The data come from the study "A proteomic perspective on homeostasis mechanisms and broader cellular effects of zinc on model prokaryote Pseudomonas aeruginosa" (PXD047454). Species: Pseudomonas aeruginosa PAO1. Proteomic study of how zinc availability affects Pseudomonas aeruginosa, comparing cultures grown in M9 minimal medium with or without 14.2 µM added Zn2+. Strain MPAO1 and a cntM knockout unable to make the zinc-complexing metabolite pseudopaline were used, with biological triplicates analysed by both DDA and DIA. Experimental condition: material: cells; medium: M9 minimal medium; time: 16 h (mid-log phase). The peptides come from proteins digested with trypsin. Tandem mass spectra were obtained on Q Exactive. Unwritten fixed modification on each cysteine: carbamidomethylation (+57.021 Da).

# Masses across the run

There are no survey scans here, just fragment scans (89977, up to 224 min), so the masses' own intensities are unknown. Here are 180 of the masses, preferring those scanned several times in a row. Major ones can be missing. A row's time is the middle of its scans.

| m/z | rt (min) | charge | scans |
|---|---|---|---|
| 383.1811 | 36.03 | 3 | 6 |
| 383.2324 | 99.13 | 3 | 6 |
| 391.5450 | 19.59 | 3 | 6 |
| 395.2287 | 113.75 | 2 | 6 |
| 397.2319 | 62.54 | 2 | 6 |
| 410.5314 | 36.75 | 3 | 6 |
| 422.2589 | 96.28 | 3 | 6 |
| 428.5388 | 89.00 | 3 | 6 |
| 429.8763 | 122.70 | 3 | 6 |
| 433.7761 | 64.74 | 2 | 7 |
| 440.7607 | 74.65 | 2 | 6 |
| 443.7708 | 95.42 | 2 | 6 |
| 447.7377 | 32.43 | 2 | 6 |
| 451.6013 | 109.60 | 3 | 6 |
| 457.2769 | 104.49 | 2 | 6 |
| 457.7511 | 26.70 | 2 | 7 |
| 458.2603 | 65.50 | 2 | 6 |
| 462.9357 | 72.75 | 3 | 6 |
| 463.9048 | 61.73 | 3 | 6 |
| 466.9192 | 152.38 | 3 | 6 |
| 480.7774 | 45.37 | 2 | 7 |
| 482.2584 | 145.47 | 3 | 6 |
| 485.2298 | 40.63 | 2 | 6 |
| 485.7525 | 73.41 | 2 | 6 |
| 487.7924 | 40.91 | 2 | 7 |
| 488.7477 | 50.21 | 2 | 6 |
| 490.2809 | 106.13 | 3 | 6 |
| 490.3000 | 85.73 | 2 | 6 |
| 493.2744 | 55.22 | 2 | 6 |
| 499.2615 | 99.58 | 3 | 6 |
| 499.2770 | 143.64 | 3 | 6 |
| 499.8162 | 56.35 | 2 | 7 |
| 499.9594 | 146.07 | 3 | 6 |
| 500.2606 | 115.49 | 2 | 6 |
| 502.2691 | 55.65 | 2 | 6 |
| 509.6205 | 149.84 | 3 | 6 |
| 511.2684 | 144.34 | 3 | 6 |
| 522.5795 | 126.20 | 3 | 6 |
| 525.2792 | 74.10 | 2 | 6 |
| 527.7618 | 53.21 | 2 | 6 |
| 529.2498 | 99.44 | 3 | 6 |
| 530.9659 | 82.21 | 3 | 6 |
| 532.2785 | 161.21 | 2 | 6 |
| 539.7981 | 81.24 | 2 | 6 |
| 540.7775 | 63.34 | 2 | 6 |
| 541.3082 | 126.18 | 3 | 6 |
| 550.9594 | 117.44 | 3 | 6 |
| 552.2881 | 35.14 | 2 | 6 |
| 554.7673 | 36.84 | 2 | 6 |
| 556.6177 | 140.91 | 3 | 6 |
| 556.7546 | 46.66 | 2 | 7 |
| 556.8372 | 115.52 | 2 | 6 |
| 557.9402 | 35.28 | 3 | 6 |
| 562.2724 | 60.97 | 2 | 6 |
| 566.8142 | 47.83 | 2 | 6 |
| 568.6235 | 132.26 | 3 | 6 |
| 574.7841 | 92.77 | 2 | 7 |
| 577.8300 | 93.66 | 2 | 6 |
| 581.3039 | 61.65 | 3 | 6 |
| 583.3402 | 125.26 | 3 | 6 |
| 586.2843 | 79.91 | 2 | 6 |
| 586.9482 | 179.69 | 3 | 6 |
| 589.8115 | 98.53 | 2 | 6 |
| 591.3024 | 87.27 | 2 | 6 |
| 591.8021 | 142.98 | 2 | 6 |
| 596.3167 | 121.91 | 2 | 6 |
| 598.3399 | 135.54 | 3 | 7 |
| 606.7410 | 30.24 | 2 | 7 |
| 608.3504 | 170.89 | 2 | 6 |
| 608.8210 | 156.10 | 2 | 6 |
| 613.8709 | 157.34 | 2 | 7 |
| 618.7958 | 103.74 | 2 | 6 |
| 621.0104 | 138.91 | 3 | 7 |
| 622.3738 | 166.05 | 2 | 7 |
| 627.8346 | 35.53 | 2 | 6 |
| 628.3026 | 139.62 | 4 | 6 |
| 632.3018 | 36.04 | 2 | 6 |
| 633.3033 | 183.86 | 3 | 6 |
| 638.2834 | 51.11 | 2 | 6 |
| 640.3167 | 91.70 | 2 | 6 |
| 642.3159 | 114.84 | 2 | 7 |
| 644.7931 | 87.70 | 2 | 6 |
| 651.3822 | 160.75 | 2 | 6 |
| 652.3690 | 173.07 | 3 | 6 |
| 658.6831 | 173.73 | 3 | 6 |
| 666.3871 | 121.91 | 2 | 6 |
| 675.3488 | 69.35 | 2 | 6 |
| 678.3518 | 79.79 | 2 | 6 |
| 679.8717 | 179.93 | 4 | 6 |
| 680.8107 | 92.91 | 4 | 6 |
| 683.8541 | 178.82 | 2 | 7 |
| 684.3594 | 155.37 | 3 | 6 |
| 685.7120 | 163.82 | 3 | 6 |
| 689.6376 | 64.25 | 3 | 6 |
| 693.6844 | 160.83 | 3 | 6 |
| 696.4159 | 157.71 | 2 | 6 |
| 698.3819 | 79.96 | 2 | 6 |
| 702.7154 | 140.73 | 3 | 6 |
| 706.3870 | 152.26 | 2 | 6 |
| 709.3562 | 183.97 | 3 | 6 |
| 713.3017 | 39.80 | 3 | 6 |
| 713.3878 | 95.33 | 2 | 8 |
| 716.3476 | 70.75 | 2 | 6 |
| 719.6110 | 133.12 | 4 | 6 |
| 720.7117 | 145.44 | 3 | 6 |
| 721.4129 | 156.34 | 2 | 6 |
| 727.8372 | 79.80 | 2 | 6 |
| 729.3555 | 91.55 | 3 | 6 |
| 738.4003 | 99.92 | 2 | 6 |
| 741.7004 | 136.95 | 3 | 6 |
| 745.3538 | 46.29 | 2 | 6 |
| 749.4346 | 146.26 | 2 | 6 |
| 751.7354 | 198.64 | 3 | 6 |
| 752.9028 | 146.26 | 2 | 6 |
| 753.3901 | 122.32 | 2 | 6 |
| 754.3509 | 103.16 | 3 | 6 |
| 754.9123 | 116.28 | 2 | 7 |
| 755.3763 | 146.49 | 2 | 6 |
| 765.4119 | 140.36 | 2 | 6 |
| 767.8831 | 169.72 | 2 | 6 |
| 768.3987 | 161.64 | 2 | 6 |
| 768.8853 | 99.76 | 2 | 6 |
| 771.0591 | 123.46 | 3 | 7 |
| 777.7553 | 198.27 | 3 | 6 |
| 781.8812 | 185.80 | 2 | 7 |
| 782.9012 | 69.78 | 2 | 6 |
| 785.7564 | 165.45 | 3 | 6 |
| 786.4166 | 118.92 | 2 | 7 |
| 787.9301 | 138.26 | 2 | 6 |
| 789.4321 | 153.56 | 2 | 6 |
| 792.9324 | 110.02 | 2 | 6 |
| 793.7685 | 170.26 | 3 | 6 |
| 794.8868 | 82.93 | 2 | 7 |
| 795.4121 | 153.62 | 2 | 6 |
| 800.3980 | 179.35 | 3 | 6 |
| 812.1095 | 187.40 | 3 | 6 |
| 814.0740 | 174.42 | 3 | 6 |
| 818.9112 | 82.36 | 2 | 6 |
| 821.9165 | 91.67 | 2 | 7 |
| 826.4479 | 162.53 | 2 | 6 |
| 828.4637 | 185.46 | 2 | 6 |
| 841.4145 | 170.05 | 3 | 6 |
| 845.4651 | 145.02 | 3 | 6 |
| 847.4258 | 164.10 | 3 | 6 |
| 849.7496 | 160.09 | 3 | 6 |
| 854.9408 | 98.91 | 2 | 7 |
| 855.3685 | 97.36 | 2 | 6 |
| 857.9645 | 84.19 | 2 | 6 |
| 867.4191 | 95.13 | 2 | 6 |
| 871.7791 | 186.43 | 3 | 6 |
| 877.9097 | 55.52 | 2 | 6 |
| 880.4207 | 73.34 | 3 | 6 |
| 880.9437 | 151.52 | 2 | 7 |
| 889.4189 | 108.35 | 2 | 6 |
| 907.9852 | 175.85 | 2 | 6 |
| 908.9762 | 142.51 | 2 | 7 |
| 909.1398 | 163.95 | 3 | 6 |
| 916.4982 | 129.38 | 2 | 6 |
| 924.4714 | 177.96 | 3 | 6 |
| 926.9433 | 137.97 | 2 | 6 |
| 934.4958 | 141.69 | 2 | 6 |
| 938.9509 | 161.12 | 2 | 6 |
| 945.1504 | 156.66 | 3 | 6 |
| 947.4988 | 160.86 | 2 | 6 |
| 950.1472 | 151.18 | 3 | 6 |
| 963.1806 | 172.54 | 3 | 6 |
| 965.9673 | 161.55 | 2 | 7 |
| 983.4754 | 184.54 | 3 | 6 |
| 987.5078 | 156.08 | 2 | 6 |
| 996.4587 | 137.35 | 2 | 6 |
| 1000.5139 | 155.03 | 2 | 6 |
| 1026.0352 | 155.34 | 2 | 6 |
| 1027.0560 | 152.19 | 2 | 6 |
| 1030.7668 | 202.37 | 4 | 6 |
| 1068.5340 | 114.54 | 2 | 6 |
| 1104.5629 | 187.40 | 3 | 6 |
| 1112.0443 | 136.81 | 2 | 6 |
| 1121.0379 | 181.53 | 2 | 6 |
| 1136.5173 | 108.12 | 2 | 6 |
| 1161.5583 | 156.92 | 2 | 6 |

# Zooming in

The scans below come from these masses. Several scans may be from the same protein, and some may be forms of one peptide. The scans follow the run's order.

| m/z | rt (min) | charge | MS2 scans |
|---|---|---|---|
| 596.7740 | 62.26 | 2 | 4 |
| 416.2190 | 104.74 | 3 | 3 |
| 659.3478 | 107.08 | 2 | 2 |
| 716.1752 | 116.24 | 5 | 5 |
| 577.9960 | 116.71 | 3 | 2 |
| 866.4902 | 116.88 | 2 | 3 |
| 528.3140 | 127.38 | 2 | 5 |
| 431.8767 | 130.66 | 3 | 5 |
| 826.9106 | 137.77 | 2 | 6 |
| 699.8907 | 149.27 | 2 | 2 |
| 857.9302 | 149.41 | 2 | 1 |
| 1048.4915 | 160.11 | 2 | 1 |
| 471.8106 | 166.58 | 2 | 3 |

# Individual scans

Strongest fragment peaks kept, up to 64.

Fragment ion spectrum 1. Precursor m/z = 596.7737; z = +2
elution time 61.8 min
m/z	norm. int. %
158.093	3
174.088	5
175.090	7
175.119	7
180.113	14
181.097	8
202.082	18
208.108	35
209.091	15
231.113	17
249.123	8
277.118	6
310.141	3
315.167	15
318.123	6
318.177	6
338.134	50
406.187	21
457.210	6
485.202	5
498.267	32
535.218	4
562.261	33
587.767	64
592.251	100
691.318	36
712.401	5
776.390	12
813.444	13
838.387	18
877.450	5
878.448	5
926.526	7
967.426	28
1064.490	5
Peptide call: QPEFVGEACR [secure, 99%]
From: 1-(5-phosphoribosyl)-5-[(5-phosphoribosylamino)methylideneamino] imidazole-4-carboxamide isomerase (hisA, Q9HU43)
Annotated peaks: 175.119 y1, 406.187 y3, 592.251 y5, 691.318 y6, 838.387 y7, 967.426 y8, 1064.490 y9, 158.093 y1-NH3, 318.123 y2-NH3, 208.108 b2-H2O, 209.091 b2-NH3, 338.134 b3-NH3, 485.202 b4-NH3, 587.767 parent-H2O²⁺, 249.123 int(EF-CO), 277.118 int(EF)
Further peaks fit a co-eluting peptide: NSLTTLPM(ox)GGGK, charge 2, m/z 596.31; its peaks: 202.082 b2, 315.167 b3, 318.177 y4, 562.261 y6, 877.450 y9

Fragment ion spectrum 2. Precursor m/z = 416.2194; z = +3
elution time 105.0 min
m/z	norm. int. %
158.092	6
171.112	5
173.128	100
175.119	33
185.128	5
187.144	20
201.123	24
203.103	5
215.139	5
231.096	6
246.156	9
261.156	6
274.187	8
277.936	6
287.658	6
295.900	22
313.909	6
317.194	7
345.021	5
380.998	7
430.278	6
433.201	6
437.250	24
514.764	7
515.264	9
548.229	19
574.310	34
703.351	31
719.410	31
Peptide call: SLETIEHYVR [secure, 99%]
From: 1-(5-phosphoribosyl)-5-[(5-phosphoribosylamino)methylideneamino] imidazole-4-carboxamide isomerase (hisA, Q9HU43)
Annotated peaks: 175.119 y1, 274.187 y2, 437.250 y3, 574.310 y4, 287.658 y4²⁺, 703.351 y5, 201.123 b2, 158.092 y1-NH3, 514.764 y8-H2O²⁺, 173.128 a2, 187.144 int(TI-CO), 203.103 int(ET-CO), 215.139 int(TI), 231.096 int(ET)

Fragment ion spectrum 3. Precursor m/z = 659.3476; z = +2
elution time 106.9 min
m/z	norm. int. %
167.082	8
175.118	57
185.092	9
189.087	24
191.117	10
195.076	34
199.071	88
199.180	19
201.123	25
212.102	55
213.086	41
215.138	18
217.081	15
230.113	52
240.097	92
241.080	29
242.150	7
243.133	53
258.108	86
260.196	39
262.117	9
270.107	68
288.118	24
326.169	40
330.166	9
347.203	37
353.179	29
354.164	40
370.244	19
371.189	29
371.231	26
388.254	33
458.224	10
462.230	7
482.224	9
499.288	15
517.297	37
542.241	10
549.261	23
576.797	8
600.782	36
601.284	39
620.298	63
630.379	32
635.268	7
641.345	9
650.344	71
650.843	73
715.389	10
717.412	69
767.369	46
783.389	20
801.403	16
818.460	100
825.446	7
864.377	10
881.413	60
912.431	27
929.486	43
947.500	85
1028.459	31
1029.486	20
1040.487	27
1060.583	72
Peptide call: QEIETSLEQLK [secure, 99%]
From: YecA family protein (PA1440, Q9I3Q7)
Annotated peaks: 260.196 y2, 388.254 y3, 517.297 y4, 630.379 y5, 717.412 y6, 818.460 y7, 947.500 y8, 1060.583 y9, 258.108 b2, 371.189 b3, 601.284 b5, 801.403 b7, 370.244 y3-H2O, 371.231 y3-NH3, 499.288 y4-H2O, 929.486 y8-H2O, 240.097 b2-H2O, 241.080 b2-NH3, 353.179 b3-H2O, 354.164 b3-NH3, 482.224 b4-H2O, 783.389 b7-H2O, 912.431 b8-H2O, 1040.487 b9-H2O, 230.113 a2, 650.344 parent-H2O²⁺, 189.087 int(TS), 201.123 int(SL), 215.138 int(EI-CO), 242.150 int(QL), 243.133 int(EI), 330.166 int(SLE), 458.224 int(SLEQ), 650.843 parent-H2O²⁺+i
Further peaks fit a co-eluting peptide: DTAFNFASDATR, charge 2, m/z 658.30; its peaks: 175.118 y1, 217.081 b2, 288.118 b3, 347.203 y3, 462.230 y4, 549.261 y5, 620.298 y6, 767.369 y7, 881.413 y8

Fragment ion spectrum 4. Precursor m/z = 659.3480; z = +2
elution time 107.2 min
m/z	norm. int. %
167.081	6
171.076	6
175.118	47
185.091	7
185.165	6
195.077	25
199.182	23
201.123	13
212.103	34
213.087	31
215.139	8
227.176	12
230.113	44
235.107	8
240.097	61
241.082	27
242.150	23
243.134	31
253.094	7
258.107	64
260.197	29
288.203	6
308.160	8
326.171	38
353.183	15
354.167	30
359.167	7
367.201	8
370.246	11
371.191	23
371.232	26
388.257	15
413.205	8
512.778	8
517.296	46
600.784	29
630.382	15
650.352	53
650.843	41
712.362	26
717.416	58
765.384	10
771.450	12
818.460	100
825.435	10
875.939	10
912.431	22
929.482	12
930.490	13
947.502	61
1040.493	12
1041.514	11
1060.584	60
The same precursor as scan 3 and at about the same time. The peaks in common include that scan's y2, y3, y4, y5, y6, y7, y8 and y9.
Peptide call: QEIETSLEQLK [secure, 99%]
From: YecA family protein (PA1440, Q9I3Q7)
Annotated peaks: 260.197 y2, 388.257 y3, 517.296 y4, 630.382 y5, 717.416 y6, 818.460 y7, 947.502 y8, 1060.584 y9, 258.107 b2, 371.191 b3, 370.246 y3-H2O, 371.232 y3-NH3, 929.482 y8-H2O, 240.097 b2-H2O, 241.082 b2-NH3, 353.183 b3-H2O, 354.167 b3-NH3, 912.431 b8-H2O, 1040.493 b9-H2O, 230.113 a2, 201.123 int(SL), 215.139 int(EI-CO), 242.150 int(QL), 243.134 int(EI), 930.490 y8-H2O+i

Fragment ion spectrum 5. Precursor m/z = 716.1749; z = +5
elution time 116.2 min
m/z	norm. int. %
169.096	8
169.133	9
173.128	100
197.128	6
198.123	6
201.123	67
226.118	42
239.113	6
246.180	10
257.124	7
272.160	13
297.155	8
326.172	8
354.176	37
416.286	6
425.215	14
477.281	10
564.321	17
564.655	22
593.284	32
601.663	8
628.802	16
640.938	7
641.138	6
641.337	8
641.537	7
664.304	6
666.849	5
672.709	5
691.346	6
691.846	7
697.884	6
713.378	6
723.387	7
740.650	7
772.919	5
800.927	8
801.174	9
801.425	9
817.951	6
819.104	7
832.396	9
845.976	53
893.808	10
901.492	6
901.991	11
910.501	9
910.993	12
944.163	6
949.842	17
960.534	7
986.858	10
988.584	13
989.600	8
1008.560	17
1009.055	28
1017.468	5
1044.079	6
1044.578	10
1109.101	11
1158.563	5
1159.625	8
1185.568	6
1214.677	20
Peptide call: unknown

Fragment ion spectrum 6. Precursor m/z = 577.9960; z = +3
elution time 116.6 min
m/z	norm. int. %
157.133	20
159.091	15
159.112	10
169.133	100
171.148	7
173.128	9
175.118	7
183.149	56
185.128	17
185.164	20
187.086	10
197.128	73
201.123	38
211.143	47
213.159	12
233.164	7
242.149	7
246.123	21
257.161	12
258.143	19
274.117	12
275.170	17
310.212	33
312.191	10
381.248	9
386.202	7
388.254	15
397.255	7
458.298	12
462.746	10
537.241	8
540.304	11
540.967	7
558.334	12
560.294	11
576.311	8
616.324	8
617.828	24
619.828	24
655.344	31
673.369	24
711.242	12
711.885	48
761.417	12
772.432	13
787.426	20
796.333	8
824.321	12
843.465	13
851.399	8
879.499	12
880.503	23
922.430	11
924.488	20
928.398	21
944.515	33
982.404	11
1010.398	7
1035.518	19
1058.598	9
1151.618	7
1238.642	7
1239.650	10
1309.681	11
Peptide call: IPVIASGGIHNLGDIQK [secure, 99%]
From: 1-(5-phosphoribosyl)-5-[(5-phosphoribosylamino)methylideneamino] imidazole-4-carboxamide isomerase (hisA, Q9HU43)
Annotated peaks: 275.170 y2, 388.254 y3, 560.294 y5, 787.426 y7, 924.488 y8, 462.746 y8²⁺, 1151.618 y11, 576.311 y11²⁺, 1238.642 y12, 619.828 y12²⁺, 1309.681 y13, 655.344 y13²⁺, 711.885 y14²⁺, 761.417 y15²⁺, 540.304 y16³⁺, 211.143 b2, 310.212 b3, 257.161 y2-H2O, 258.143 y2-NH3, 183.149 a2, 381.248 int(PVIA), 1239.650 y12+i

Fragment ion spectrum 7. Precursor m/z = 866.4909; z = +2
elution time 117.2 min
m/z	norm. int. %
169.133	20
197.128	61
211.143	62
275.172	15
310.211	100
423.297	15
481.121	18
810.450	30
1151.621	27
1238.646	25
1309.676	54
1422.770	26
The same neutral mass as scan 6, in a different charge state. The peaks in common include that scan's b2, b3, y2, y11, y12 and y13.
Peptide call: IPVIASGGIHNLGDIQK [probable, 90%]
From: 1-(5-phosphoribosyl)-5-[(5-phosphoribosylamino)methylideneamino] imidazole-4-carboxamide isomerase (hisA, Q9HU43)
Annotated peaks: 275.172 y2, 1151.621 y11, 1238.646 y12, 1309.676 y13, 1422.770 y14, 211.143 b2, 310.211 b3, 423.297 b4, 169.133 int(PV-CO), 197.128 int(PV)

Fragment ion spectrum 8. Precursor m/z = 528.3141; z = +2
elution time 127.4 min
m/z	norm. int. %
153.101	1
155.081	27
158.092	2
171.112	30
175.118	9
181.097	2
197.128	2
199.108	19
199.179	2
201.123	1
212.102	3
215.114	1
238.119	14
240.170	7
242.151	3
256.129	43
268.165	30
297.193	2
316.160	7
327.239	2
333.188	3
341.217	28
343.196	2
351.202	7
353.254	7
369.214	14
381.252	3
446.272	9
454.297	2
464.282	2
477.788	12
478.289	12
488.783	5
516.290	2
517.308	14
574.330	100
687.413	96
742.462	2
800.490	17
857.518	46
Peptide call: TPGIIGAITGR [secure, 99%]
From: 1-(5-phosphoribosyl)-5-[(5-phosphoribosylamino)methylideneamino] imidazole-4-carboxamide isomerase (hisA, Q9HU43)
Annotated peaks: 175.118 y1, 333.188 y3, 446.272 y4, 517.308 y5, 574.330 y6, 687.413 y7, 857.518 y9, 477.788 y10²⁺, 199.108 b2, 256.129 b3, 369.214 b4, 158.092 y1-NH3, 215.114 y2-NH3, 316.160 y3-NH3, 181.097 b2-H2O, 238.119 b3-H2O, 351.202 b4-H2O, 464.282 b5-H2O, 171.112 a2, 341.217 a4, 155.081 int(PG), 242.151 int(IGA), 268.165 int(PGI), 343.196 int(GAIT), 381.252 int(PGII), 478.289 y10²⁺+i

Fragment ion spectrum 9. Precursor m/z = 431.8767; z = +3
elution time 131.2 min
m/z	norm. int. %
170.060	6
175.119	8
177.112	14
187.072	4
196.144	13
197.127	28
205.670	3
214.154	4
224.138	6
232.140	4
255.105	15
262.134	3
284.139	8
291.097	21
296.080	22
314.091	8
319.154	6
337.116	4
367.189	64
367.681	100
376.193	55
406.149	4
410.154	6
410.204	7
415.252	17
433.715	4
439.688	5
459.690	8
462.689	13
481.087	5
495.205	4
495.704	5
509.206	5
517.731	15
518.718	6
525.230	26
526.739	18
Peptide call: none found

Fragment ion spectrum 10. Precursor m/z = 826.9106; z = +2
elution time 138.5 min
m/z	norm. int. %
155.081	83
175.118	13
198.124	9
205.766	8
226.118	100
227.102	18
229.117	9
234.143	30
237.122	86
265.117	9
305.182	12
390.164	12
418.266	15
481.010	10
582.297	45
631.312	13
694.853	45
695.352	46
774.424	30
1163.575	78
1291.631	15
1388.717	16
Peptide call: TYPGAPEYLQDLASK [secure, 99%]
From: L-cysteine transporter of ABC system FliY (PA0314, Q9I6H7)
Annotated peaks: 234.143 y2, 305.182 y3, 418.266 y4, 774.424 y7, 1163.575 y10, 582.297 y10²⁺, 1291.631 y12, 1388.717 y13, 694.853 y13²⁺, 265.117 b2, 237.122 a2, 155.081 int(PG), 226.118 int(PGA), 227.102 int(PE), 229.117 int(DL), 390.164 int(PEY), 695.352 y13²⁺+i

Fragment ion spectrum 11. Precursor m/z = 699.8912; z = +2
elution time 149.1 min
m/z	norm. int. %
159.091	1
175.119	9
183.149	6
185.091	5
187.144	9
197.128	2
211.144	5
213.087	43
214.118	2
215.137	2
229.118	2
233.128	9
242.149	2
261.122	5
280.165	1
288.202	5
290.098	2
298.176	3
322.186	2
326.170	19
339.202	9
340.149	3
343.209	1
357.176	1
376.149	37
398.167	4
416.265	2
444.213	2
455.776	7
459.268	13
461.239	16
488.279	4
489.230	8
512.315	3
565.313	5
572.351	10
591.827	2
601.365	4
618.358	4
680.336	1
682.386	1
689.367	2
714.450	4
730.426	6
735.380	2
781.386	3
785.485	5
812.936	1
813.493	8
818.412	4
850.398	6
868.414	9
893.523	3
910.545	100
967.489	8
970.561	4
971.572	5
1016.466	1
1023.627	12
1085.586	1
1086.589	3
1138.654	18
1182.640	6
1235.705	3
Peptide call: YPDLPIQIGGGIR [secure, 99%]
From: 1-(5-phosphoribosyl)-5-[(5-phosphoribosylamino)methylideneamino] imidazole-4-carboxamide isomerase (hisA, Q9HU43)
Annotated peaks: 175.119 y1, 288.202 y2, 459.268 y5, 572.351 y6, 813.493 y8, 910.545 y9, 455.776 y9²⁺, 1023.627 y10, 512.315 y10²⁺, 1138.654 y11, 1235.705 y12, 618.358 y12²⁺, 261.122 b2, 376.149 b3, 489.230 b4, 893.523 y9-NH3, 233.128 a2, 461.239 a4, 183.149 int(LP-CO), 185.091 int(PD-CO), 211.144 int(LP), 213.087 int(PD), 229.118 int(DL), 326.170 int(PDL), 339.202 int(PIQ)
Further peaks fit a co-eluting peptide: QIDFVSSQEVVSTDFVGSR, charge 3, m/z 700.68; its peaks: 242.149 b2, 357.176 b3, 680.336 y6, 781.386 y7, 868.414 y8

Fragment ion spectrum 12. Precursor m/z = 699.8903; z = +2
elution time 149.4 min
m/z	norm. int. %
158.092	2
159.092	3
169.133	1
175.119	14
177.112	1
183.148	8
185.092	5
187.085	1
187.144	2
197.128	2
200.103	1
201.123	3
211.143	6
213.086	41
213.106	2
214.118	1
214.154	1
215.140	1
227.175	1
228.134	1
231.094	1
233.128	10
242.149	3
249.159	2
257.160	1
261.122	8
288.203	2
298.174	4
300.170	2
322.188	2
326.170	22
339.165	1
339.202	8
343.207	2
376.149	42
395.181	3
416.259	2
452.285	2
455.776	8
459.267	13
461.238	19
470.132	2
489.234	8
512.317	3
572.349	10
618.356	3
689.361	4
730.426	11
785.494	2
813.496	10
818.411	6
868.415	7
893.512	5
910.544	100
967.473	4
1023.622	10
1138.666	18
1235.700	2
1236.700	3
Same precursor as scan 11 and at about the same time. Recurring here: that scan's y8, y9, y9²⁺, y10, y10²⁺, y11, y12 and y12²⁺.
Peptide call: YPDLPIQIGGGIR [secure, 99%]
From: 1-(5-phosphoribosyl)-5-[(5-phosphoribosylamino)methylideneamino] imidazole-4-carboxamide isomerase (hisA, Q9HU43)
Annotated peaks: 175.119 y1, 288.203 y2, 459.267 y5, 572.349 y6, 813.496 y8, 910.544 y9, 455.776 y9²⁺, 1023.622 y10, 512.317 y10²⁺, 1138.666 y11, 1235.700 y12, 618.356 y12²⁺, 261.122 b2, 376.149 b3, 489.234 b4, 158.092 y1-NH3, 893.512 y9-NH3, 233.128 a2, 461.238 a4, 183.148 int(LP-CO), 185.092 int(PD-CO), 211.143 int(LP), 213.086 int(PD), 214.154 int(IQ-CO), 228.134 int(IGG), 242.149 int(IQ), 326.170 int(PDL), 339.202 int(PIQ), 452.285 int(LPIQ), 1236.700 y12+i

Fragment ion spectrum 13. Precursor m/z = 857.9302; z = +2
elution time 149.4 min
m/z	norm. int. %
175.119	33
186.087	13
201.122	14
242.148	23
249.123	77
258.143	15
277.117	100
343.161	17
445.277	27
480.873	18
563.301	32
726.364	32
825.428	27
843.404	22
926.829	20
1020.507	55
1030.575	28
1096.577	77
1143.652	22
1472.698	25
Peptide call: FEADGVSAIVYTDISK [probable, 90%]
From: 1-(5-phosphoribosyl)-5-[(5-phosphoribosylamino)methylideneamino] imidazole-4-carboxamide isomerase (hisA, Q9HU43)
Annotated peaks: 563.301 y5, 726.364 y6, 825.428 y7, 1096.577 y10, 277.117 b2, 249.123 a2, 201.122 int(IS), 258.143 int(VSA), 343.161 int(ADGV)

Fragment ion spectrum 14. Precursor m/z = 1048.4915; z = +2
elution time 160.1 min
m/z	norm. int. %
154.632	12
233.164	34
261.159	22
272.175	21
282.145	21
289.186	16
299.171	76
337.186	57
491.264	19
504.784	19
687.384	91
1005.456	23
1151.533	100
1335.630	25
Peptide call: QGLMEDATVFSDDPVAMAAK [probable, 90%]
From: 1-(5-phosphoribosyl)-5-[(5-phosphoribosylamino)methylideneamino] imidazole-4-carboxamide isomerase (hisA, Q9HU43)
Annotated peaks: 289.186 y3, 491.264 y5, 687.384 y7, 1151.533 y11, 299.171 b3, 282.145 b3-NH3

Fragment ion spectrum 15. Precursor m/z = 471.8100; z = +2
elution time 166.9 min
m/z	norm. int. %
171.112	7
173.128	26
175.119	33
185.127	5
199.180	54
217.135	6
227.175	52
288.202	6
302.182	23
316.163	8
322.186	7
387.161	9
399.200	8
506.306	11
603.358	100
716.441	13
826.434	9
Peptide call: LLIPFAIR [secure, 99%]
From: L-cysteine transporter of ABC system FliY (PA0314, Q9I6H7)
Annotated peaks: 175.119 y1, 288.202 y2, 506.306 y4, 603.358 y5, 302.182 y5²⁺, 716.441 y6, 227.175 b2, 199.180 a2, 185.127 int(AI), 316.163 int(PFA)

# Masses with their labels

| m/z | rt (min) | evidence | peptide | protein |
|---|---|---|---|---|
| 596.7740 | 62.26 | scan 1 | QPEFVGEACR | hisA |
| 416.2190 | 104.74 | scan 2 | SLETIEHYVR | hisA |
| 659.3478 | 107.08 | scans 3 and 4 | QEIETSLEQLK | YecA family protein (Q9I3Q7) |
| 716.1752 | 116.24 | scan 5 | unassigned | - |
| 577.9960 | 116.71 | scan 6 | IPVIASGGIHNLGDIQK | hisA |
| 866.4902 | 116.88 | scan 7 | IPVIASGGIHNLGDIQK | hisA |
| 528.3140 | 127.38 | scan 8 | TPGIIGAITGR | hisA |
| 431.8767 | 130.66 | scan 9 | unassigned | - |
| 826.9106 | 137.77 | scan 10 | TYPGAPEYLQDLASK | L-cysteine transporter of ABC system FliY (Q9I6H7) |
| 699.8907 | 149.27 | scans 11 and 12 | YPDLPIQIGGGIR | hisA |
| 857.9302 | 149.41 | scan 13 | FEADGVSAIVYTDISK | hisA |
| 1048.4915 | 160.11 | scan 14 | QGLMEDATVFSDDPVAMAAK | hisA |
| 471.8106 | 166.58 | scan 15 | LLIPFAIR | L-cysteine transporter of ABC system FliY (Q9I6H7) |

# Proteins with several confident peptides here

- Scans 1, 2, 6, 7, 8, 11, 12, 13 and 14: 7 peptides of 1-(5-phosphoribosyl)-5-[(5-phosphoribosylamino)methylideneamino] imidazole-4-carboxamide isomerase (hisA, Q9HU43). These scans cover residues 19-38, 73-95, 110-119, 156-171, 192-208 and 214-224 of its 245 residues.
- Scans 10 and 15: 2 peptides of L-cysteine transporter of ABC system FliY (PA0314, Q9I6H7). These scans cover residues 162-176 and 186-193 of its 256 residues.